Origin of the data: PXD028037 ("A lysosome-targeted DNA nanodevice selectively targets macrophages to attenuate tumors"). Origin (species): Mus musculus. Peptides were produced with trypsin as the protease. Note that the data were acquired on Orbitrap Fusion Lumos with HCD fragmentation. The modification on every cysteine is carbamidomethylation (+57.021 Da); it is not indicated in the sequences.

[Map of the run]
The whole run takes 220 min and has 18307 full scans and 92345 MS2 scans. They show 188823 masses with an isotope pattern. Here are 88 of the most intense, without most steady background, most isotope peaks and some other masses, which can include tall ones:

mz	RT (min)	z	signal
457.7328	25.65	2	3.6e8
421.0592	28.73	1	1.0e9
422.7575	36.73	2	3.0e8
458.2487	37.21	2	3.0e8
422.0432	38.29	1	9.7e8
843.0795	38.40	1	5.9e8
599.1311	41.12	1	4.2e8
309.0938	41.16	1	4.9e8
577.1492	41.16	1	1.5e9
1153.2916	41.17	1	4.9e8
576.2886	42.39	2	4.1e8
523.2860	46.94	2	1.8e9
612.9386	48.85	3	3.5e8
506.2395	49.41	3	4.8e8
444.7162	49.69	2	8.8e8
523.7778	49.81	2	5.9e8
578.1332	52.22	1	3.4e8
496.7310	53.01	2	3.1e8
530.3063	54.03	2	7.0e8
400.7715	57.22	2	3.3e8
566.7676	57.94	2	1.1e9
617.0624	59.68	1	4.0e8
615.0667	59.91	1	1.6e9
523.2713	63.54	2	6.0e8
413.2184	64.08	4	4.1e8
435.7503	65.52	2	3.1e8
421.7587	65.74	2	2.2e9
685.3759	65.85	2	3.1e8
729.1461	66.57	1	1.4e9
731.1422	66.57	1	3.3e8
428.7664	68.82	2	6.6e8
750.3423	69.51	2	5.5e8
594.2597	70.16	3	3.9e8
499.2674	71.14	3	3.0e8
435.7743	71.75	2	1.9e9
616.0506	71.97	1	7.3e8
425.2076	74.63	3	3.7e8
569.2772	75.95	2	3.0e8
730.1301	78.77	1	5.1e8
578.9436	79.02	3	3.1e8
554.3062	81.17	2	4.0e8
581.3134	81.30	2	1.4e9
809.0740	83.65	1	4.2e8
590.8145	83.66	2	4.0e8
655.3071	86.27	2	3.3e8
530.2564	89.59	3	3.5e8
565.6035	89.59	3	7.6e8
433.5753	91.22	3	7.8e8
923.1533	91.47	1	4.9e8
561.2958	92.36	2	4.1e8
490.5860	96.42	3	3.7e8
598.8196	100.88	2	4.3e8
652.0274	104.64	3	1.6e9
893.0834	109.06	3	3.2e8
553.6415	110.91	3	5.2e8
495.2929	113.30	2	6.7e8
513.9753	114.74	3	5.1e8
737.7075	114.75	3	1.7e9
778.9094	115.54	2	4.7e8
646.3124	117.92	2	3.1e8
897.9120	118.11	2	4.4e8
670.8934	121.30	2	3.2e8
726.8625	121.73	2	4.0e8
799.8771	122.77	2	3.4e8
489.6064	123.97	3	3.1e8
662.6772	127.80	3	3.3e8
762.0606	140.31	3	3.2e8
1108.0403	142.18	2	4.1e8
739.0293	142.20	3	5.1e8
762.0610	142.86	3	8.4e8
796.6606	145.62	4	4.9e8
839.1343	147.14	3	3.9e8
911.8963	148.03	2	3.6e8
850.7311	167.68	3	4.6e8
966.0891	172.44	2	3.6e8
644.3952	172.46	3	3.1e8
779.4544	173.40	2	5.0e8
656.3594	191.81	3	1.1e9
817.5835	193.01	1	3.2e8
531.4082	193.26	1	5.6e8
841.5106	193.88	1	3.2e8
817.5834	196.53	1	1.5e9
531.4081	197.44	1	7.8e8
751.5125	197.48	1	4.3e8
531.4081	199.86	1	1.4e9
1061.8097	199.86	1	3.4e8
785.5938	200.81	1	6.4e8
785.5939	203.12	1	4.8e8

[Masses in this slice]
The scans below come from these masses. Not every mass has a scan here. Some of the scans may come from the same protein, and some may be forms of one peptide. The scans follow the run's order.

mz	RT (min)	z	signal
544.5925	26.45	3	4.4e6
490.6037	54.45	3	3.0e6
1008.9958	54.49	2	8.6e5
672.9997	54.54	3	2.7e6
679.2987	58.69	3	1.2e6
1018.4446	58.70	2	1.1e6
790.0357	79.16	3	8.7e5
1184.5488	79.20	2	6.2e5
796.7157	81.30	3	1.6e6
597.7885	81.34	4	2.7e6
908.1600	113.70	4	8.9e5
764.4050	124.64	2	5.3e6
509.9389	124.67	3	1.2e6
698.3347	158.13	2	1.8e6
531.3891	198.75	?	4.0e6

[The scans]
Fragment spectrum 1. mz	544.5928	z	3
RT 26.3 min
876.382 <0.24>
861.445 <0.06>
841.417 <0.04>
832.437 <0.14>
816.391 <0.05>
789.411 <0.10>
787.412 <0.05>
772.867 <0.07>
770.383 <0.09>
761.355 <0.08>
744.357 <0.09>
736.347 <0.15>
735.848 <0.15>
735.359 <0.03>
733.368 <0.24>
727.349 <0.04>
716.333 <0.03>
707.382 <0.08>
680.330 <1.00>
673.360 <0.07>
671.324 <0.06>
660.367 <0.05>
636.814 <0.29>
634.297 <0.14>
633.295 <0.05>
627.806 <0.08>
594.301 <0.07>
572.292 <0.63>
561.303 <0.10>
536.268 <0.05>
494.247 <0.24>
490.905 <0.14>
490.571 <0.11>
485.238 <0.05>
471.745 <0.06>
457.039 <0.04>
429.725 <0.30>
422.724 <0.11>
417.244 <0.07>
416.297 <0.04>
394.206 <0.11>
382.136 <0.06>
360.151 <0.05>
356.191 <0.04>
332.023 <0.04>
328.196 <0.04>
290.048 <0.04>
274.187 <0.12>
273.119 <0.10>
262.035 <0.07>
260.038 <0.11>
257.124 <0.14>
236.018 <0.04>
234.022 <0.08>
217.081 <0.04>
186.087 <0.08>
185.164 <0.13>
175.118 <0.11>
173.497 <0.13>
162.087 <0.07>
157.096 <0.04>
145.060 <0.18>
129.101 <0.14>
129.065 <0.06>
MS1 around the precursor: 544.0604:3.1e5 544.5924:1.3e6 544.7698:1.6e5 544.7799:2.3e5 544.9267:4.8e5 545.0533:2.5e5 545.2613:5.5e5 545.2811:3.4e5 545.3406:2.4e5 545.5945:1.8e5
Peptide call: SGQSEGVEAPEETRR
Confidence: confident, 99%
Also possible: none
Source protein: Apolipoprotein B receptor (Apobr, Q8VBT6)
Peaks accounted for: 129.101 = int. GV-CO, 145.060 = b2, 157.096 = int. GV, 175.118 = y1, 186.087 = int. GQ, 217.081 = int. SE, 273.119 = b3, 360.151 = b4, 394.206 = y6++, 429.725 = y7++, 485.238 = y8-H2O++, 494.247 = y8++, 561.303 = y4, 572.292 = y10++, 627.806 = y11-H2O++, 636.814 = y11++, 671.324 = y12-H2O++, 680.330 = y12++, 735.359 = y13-H2O++, 735.848 = y13-NH3++, 736.347 = y13-NH3++ isotope, 744.357 = y13++, 770.383 = y6-NH3, 772.867 = y14++, 787.412 = y6, 841.417 = y7-NH3

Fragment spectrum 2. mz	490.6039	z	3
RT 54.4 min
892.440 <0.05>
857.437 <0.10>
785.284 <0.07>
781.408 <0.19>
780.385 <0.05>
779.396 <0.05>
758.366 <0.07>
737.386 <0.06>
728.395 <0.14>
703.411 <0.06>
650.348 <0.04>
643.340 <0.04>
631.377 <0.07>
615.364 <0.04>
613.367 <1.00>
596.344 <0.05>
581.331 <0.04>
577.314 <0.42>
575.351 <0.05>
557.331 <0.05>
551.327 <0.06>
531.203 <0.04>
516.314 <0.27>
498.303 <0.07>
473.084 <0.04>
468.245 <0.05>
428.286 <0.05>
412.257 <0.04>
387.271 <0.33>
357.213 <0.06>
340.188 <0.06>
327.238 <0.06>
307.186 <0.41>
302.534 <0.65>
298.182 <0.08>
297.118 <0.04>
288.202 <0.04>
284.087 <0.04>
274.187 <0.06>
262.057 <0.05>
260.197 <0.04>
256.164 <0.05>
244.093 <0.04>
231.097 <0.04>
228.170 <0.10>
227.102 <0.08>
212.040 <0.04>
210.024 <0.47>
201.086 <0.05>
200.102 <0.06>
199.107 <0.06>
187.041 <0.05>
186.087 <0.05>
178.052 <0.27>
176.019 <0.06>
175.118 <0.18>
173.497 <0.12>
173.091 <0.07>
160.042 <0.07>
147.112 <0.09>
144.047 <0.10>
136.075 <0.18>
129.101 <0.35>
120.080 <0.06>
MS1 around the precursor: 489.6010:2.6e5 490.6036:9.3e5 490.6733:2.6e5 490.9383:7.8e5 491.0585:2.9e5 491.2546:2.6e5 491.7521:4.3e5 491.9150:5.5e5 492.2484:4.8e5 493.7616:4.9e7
Peptide call: VKVTEGQDPELVR
Confidence: confident, 99%
Also possible: none
Source protein: Apolipoprotein B receptor (Apobr, Q8VBT6)
Peaks accounted for: 175.118 = y1, 228.170 = b2, 274.187 = y2, 298.182 = y5-H2O++, 307.186 = y5++, 327.238 = b3, 340.188 = int. PEL, 387.271 = y3, 428.286 = b4, 498.303 = y4-H2O, 516.314 = y4, 557.331 = b5, 596.344 = b6-H2O, 613.367 = y5, 728.395 = y6, 857.437 = b8

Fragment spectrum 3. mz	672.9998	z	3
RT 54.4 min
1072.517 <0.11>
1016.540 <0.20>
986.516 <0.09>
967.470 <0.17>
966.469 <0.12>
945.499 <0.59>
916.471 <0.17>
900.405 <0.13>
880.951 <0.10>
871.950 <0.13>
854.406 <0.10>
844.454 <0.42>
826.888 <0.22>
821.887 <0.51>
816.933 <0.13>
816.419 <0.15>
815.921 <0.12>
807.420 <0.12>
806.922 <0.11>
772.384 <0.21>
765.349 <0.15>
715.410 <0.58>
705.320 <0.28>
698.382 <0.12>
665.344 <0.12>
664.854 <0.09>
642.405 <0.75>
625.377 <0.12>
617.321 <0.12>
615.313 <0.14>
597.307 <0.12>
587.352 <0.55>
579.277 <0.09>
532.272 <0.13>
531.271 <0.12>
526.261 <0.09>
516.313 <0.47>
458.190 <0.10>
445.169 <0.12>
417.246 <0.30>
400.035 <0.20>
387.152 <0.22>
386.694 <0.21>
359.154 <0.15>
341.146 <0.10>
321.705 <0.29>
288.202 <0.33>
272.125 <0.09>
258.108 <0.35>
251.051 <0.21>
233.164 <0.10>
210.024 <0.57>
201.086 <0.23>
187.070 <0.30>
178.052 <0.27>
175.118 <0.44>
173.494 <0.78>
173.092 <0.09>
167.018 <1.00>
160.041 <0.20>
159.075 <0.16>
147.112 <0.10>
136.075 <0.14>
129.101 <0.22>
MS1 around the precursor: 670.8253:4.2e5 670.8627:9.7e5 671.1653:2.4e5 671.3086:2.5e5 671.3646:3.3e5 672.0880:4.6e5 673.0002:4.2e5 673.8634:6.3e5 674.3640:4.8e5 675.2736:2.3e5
Peptide call: ADAEAGKEQTATEQAVEIR
Confidence: confident, 99%
Also possible: none
Source protein: Apolipoprotein B receptor (Apobr, Q8VBT6)
Peaks accounted for: 159.075 = a2, 175.118 = y1, 187.070 = b2, 258.108 = b3, 272.125 = int. AEA, 288.202 = y2, 359.154 = a4, 387.152 = b4, 417.246 = y3, 458.190 = b5, 516.313 = y4, 587.352 = y5, 698.382 = y6-NH3, 715.410 = y6, 806.922 = y15-H2O++, 807.420 = y15-NH3++, 815.921 = y15++, 816.419 = y15++ isotope, 844.454 = y7, 900.405 = b9, 945.499 = y8, 1016.540 = y9

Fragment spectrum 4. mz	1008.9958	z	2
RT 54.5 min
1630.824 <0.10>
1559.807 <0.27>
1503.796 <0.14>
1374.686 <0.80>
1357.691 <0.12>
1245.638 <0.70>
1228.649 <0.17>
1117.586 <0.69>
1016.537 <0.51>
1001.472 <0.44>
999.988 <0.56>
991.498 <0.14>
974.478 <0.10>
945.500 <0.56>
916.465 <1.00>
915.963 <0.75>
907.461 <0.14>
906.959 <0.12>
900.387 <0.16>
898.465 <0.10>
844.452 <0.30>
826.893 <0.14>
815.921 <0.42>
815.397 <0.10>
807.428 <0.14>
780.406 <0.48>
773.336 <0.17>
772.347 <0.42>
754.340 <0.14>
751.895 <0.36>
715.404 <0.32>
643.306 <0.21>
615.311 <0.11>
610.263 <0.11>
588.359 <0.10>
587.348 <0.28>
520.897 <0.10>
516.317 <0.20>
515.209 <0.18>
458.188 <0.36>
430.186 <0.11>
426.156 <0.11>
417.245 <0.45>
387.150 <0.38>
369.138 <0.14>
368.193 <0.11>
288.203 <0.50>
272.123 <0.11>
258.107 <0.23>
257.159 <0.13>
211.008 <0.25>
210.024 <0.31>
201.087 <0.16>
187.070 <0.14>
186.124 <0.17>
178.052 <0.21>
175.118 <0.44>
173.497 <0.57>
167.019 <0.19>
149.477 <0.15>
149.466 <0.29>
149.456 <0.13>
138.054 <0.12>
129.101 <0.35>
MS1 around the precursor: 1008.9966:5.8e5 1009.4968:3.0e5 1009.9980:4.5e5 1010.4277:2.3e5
Same neutral mass as scan 3, at another charge and at about the same time. Shared peaks include scan 3's y3, y4, y5, y6, y7, y8, y9 and y15++.
Peptide call: ADAEAGKEQTATEQAVEIR
Confidence: confident, 99%
Also possible: none
Source protein: Apolipoprotein B receptor (Apobr, Q8VBT6)
Peaks accounted for: 175.118 = y1, 186.124 = int. GK, 187.070 = b2, 201.087 = int. AE, 257.159 = int. AGK, 258.107 = b3, 272.123 = int. AEA, 288.203 = y2, 369.138 = b4-H2O, 387.150 = b4, 417.245 = y3, 458.188 = b5, 515.209 = b6, 516.317 = y4, 587.348 = y5, 615.311 = a7, 643.306 = b7, 715.404 = y6, 751.895 = y13++, 754.340 = b8-H2O, 772.347 = b8, 780.406 = y14++, 815.921 = y15++, 844.452 = y7, 906.959 = y17-H2O++, 907.461 = y17-NH3++, 915.963 = y17++, 916.465 = y17++ isotope, 945.500 = y8, 999.988 = prec-H2O++, 1016.537 = y9, 1117.586 = y10, 1245.638 = y11, 1374.686 = y12, 1559.807 = y14, 1630.824 = y15

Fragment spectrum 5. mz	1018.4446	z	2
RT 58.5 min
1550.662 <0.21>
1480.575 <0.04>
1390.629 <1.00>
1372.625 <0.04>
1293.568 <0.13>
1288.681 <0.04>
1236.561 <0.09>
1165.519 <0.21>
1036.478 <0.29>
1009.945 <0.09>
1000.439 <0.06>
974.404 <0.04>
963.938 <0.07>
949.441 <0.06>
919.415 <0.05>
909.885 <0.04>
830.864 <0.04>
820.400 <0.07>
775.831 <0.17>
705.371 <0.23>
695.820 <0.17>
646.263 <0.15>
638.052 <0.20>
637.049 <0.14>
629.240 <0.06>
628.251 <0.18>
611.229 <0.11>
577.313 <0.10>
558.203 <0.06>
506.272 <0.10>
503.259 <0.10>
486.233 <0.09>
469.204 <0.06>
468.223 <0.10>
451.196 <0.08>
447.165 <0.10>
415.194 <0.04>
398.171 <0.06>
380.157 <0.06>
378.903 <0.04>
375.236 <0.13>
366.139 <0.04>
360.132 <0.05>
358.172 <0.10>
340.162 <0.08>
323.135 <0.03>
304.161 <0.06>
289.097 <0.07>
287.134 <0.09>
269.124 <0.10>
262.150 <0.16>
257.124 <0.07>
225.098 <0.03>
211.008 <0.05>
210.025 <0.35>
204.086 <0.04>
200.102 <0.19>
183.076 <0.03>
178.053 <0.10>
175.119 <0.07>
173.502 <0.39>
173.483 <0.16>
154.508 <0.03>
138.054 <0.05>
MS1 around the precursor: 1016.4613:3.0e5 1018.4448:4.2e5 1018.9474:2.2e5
Peptide call: AQGTQCPGAESEDQAMLSR
Confidence: confident, 99%
Also possible: none
Source protein: Apolipoprotein B receptor (Apobr, Q8VBT6)
Peaks accounted for: 175.119 = y1, 183.076 = b2-NH3, 200.102 = b2, 257.124 = b3, 262.150 = y2, 269.124 = int. QGT-H2O, 287.134 = int. QGT, 289.097 = int. QC, 340.162 = b4-H2O, 358.172 = b4, 375.236 = y3, 415.194 = int. QGTQ, 447.165 = int. GTQC, 468.223 = b5-H2O, 469.204 = b5-NH3, 486.233 = b5, 506.272 = y4, 577.313 = y5, 628.251 = b6-H2O, 629.240 = b6-NH3, 646.263 = b6, 695.820 = y13++, 705.371 = y6, 775.831 = y14++, 820.400 = y7, 830.864 = y15-H2O++, 909.885 = y17-H2O++, 949.441 = y8, 974.404 = y18-NH3++, 1009.945 = prec-NH3++, 1036.478 = y9, 1165.519 = y10, 1236.561 = y11, 1293.568 = y12, 1372.625 = y13-H2O, 1390.629 = y13, 1550.662 = y14

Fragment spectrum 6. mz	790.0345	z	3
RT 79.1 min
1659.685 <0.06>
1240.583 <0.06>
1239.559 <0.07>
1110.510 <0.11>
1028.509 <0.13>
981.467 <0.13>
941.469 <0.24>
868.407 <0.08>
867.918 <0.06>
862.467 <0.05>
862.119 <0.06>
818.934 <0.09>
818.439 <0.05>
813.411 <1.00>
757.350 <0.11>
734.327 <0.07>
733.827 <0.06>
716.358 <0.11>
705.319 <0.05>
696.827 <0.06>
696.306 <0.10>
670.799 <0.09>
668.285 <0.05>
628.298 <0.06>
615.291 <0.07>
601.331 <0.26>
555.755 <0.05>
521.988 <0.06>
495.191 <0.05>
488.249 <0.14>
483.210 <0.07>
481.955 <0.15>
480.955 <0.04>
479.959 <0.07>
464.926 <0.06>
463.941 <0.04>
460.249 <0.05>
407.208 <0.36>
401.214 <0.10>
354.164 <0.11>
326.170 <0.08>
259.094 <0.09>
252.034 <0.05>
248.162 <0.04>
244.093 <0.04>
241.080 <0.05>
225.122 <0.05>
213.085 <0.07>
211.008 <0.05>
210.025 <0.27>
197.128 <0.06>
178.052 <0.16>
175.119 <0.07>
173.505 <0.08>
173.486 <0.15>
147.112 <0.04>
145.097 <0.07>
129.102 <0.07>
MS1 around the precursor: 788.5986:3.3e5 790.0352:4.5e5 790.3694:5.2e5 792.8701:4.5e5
Peptide call: [Gln->pyro-Glu]-QLEEGQKGQEETSGAPDLSPER
Confidence: confident, 99%
Also possible: none
Source protein: Apolipoprotein B receptor (Apobr, Q8VBT6)
Peaks accounted for: 175.119 = y1, 197.128 = a2, 213.085 = int. PD, 225.122 = b2, 241.080 = int. EE-H2O, 259.094 = int. EE, 326.170 = a3, 354.164 = b3, 401.214 = y3, 407.208 = y7++, 483.210 = b4, 488.249 = y4, 555.755 = b10++, 601.331 = y5, 668.285 = b6, 670.799 = b12++, 705.319 = b13-H2O++, 716.358 = y6, 733.827 = b14-H2O++, 734.327 = b14-NH3++, 813.411 = y7, 941.469 = y9, 981.467 = b9, 1028.509 = y10, 1110.510 = b10, 1239.559 = b11, 1240.583 = y12-H2O

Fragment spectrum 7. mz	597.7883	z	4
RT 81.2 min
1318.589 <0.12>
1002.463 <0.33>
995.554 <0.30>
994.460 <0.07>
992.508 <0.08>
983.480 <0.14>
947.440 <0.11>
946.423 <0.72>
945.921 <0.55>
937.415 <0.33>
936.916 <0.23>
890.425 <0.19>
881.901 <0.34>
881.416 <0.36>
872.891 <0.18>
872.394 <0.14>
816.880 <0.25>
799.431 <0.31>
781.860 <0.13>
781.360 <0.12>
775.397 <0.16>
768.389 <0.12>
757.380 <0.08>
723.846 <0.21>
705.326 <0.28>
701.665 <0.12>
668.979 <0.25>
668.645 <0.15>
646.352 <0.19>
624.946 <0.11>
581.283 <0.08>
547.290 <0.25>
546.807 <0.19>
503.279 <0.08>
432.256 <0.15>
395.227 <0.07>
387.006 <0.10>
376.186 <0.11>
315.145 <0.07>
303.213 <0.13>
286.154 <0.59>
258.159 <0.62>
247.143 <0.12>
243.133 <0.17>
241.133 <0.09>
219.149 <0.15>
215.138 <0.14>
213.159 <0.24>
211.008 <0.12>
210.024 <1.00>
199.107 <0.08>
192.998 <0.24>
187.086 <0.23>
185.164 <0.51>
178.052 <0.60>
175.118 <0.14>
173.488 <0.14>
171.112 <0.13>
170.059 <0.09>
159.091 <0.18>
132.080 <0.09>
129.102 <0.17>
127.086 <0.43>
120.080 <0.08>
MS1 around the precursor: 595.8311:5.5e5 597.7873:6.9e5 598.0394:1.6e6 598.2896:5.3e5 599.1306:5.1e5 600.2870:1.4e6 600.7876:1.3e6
Peptide call: VWVLEEADKGDQQDEVDEKR
Confidence: confident, 99%
Also possible: none
Source protein: Apolipoprotein B receptor (Apobr, Q8VBT6)
Peaks accounted for: 159.091 = W immonium, 175.118 = y1, 258.159 = a2, 286.154 = b2, 303.213 = y2, 432.256 = y3, 547.290 = y4, 646.352 = y5, 668.645 = y17+++, 668.979 = y17+++ isotope, 701.665 = y18+++, 723.846 = y12++, 757.380 = y6-H2O, 775.397 = y6, 781.360 = y13++, 781.860 = y13++ isotope, 816.880 = y14++, 872.891 = y15-NH3++, 890.425 = y7, 936.916 = y16-H2O++, 937.415 = y16-NH3++, 945.921 = y16++, 946.423 = y16++ isotope, 1002.463 = y17++, 1318.589 = y11

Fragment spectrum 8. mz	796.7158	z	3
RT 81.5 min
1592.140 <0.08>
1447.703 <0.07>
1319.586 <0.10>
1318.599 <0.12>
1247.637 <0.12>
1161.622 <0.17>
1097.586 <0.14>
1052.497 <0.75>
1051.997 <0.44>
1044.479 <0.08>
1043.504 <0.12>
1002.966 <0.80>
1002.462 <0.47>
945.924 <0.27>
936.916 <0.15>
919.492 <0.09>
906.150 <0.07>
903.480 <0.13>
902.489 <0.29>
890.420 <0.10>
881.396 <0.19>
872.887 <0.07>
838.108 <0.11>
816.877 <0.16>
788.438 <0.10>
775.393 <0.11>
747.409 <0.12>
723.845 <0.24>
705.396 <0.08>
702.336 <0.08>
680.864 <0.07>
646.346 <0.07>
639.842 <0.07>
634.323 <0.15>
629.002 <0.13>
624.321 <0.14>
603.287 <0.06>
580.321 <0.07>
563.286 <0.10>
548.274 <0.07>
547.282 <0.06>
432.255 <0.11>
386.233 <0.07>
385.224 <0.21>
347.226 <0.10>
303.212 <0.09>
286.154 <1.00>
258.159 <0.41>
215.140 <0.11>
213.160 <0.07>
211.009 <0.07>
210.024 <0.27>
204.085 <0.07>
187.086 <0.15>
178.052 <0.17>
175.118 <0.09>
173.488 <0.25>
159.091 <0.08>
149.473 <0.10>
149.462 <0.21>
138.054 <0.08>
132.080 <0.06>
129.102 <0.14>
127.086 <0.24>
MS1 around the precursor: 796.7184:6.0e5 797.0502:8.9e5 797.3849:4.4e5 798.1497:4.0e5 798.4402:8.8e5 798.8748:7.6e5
The same neutral mass as scan 7, at another charge and at about the same time. Shared peaks include that scan's y5, y6, y7, y11, y12++, y14++, y16++ and y17++.
Peptide call: VWVLEEADKGDQQDEVDEKR
Confidence: confident, 99%
Also possible: none
Source protein: Apolipoprotein B receptor (Apobr, Q8VBT6)
Peaks accounted for: 159.091 = W immonium, 175.118 = y1, 213.160 = int. VL, 258.159 = a2, 286.154 = b2, 303.212 = y2, 385.224 = b3, 432.255 = y3, 547.282 = y4, 646.346 = y5, 723.845 = y12++, 775.393 = y6, 816.877 = y14++, 872.887 = y15-NH3++, 881.396 = y15++, 890.420 = y7, 936.916 = y16-H2O++, 945.924 = y16++, 1002.462 = y17++, 1002.966 = y17++ isotope, 1051.997 = y18++, 1052.497 = y18++ isotope, 1318.599 = y11

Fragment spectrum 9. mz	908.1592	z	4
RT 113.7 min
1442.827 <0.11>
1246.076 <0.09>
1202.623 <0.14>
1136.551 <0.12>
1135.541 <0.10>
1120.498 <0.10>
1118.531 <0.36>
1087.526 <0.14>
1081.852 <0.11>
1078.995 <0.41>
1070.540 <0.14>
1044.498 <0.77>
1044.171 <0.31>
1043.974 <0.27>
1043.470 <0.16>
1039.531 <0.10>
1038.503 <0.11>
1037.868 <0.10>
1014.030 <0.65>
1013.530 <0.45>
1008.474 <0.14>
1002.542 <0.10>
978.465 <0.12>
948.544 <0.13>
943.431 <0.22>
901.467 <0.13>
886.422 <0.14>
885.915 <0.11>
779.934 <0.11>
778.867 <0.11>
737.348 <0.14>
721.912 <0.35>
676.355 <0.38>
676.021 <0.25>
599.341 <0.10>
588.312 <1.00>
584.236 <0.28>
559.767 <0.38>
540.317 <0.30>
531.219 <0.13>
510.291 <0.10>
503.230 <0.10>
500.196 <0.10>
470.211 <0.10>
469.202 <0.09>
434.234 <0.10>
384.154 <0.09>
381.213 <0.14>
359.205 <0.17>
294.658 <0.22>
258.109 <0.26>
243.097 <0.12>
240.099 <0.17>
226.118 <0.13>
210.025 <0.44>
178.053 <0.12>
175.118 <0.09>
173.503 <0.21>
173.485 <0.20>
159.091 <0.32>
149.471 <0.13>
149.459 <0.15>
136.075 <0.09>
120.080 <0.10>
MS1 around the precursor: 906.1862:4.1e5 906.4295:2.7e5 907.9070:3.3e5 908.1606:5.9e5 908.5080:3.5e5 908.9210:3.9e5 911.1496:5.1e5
Peptide call: EAWTVSDREGADSLGVQGTEYGSDPGDNFPGTTGR at M+1
Confidence: possible, 60%
Also possible: none
Source protein: Apolipoprotein B receptor (Apobr, Q8VBT6), if the peptide is right
Peaks accounted for: 120.080 = F immonium, 136.075 = Y immonium, 159.091 = W immonium, 175.118 = y1, 240.099 = int. EGA-H2O, 258.109 = int. EGA, 294.658 = y6++, 384.154 = int. PGDN, 434.234 = y4, 470.211 = b4-H2O, 531.219 = int. PGDNF, 559.767 = y11++, 588.312 = y6, 778.867 = b15-H2O++, 1118.531 = y11

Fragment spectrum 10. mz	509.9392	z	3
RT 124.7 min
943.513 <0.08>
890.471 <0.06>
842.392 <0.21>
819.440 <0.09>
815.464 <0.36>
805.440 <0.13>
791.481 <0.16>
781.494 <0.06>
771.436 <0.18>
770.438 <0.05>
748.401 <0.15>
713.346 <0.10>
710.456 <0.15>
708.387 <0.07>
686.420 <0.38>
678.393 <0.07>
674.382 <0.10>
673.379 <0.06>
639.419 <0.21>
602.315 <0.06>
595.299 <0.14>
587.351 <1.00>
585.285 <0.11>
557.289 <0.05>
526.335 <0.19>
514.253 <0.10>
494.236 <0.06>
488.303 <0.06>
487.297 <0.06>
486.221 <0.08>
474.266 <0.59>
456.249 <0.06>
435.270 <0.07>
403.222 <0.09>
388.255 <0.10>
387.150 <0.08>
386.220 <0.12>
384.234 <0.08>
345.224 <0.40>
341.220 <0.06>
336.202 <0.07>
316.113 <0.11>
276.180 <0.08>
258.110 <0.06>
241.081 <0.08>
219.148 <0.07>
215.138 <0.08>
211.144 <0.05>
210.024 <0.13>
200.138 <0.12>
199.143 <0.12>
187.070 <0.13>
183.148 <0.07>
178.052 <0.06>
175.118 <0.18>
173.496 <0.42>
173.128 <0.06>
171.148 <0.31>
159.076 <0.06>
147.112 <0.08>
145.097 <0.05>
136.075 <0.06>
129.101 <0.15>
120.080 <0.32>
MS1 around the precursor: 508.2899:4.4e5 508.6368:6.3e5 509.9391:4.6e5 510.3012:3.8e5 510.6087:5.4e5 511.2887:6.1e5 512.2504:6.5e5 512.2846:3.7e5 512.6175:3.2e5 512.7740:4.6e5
Peptide call: VVGEEAQEVLEGLR
Confidence: confident, 99%
Also possible: none
Source protein: Apolipoprotein B receptor (Apobr, Q8VBT6)
Peaks accounted for: 159.076 = int. GE-CO, 171.148 = a2, 175.118 = y1, 187.070 = int. GE, 199.143 = b2, 258.110 = int. QE, 316.113 = int. GEE, 345.224 = y3, 387.150 = int. GEEA, 456.249 = y4-H2O, 474.266 = y4, 514.253 = b5, 557.289 = a6, 585.285 = b6, 587.351 = y5, 686.420 = y6, 713.346 = b7, 815.464 = y7, 842.392 = b8, 943.513 = y8
Likely interfering peptide: KGGLIGLAACSIALGK (3+, m/z 510.30): 147.112 = y1, 388.255 = y4, 526.335 = b6, 639.419 = b7, 710.456 = b8, 748.401 = y7, 781.494 = b9, 819.440 = y8, 890.471 = y9

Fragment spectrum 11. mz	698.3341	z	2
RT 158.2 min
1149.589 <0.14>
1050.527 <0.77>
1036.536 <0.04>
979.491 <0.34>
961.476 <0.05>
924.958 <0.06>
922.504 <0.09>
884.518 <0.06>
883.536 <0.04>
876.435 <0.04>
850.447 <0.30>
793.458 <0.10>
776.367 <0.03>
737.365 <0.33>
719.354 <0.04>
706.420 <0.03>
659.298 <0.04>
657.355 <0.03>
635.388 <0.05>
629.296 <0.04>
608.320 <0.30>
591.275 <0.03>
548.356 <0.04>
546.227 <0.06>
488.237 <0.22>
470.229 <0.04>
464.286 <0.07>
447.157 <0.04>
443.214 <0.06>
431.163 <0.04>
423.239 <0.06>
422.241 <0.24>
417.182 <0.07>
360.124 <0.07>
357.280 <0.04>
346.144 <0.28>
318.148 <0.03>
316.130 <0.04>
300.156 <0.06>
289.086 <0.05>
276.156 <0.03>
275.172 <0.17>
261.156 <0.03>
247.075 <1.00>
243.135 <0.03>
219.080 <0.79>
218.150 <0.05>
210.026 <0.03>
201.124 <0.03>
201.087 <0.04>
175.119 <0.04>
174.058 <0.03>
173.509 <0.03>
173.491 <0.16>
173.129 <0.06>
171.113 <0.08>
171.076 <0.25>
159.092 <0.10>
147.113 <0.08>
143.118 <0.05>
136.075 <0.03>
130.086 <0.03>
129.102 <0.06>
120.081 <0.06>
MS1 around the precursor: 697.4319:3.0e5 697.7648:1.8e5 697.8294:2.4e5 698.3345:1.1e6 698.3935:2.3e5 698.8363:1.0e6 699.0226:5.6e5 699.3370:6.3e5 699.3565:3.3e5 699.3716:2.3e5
Peptide call: DMVAEIEWFGAK
Confidence: confident, 99%
Also possible: none
Source protein: Apolipoprotein B receptor (Apobr, Q8VBT6)
Peaks accounted for: 120.081 = F immonium, 129.102 = y1-H2O, 130.086 = y1-NH3, 143.118 = int. VA-CO, 147.113 = y1, 159.092 = W immonium, 171.113 = int. VA, 201.087 = int. AE, 201.124 = y2-NH3, 218.150 = y2, 219.080 = a2, 243.135 = int. EI, 247.075 = b2, 275.172 = y3, 300.156 = int. VAE, 316.130 = int. EW, 318.148 = a3, 346.144 = b3, 417.182 = b4, 422.241 = y4, 443.214 = int. AEIE, 546.227 = b5, 608.320 = y5, 719.354 = y6-H2O, 737.365 = y6, 850.447 = y7, 961.476 = y8-H2O, 979.491 = y8, 1050.527 = y9, 1149.589 = y10
Likely interfering peptide: TVSQSSAPVWEESASFLIR (3+, m/z 698.69): 175.119 = y1, 548.356 = y4, 635.388 = y5, 793.458 = y7, 922.504 = y8

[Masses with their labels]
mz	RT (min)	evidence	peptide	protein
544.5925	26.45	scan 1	SGQSEGVEAPEETRR	Apobr
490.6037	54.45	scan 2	VKVTEGQDPELVR	Apobr
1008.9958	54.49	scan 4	ADAEAGKEQTATEQAVEIR	Apobr
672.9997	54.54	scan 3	ADAEAGKEQTATEQAVEIR	Apobr
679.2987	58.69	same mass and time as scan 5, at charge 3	AQGTQCPGAESEDQAMLSR	Apobr
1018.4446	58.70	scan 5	AQGTQCPGAESEDQAMLSR	Apobr
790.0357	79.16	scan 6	[Gln->pyro-Glu]-QLEEGQKGQEETSGAPDLSPER	Apobr
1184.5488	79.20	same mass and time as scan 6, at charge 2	[Gln->pyro-Glu]-QLEEGQKGQEETSGAPDLSPER	Apobr
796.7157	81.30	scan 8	VWVLEEADKGDQQDEVDEKR	Apobr
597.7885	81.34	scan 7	VWVLEEADKGDQQDEVDEKR	Apobr
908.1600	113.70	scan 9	EAWTVSDREGADSLGVQGTEYGSDPGDNFPGTTGR at M+1 (uncertain)	Apobr, if the peptide is right
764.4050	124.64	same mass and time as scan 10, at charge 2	VVGEEAQEVLEGLR	Apobr
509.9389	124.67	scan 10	VVGEEAQEVLEGLR	Apobr
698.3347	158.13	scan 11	DMVAEIEWFGAK	Apobr
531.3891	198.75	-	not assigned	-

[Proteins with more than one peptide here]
- Scans 1, 2, 3, 4, 5, 6, 7, 8, 10 and 11: 8 peptides of Apolipoprotein B receptor (Apobr, Q8VBT6). These scans cover residues 55-83, 222-233, 253-271, 307-326, 446-458, 466-487 and 525-543 of its 942 residues. Scan 9 may belong here too.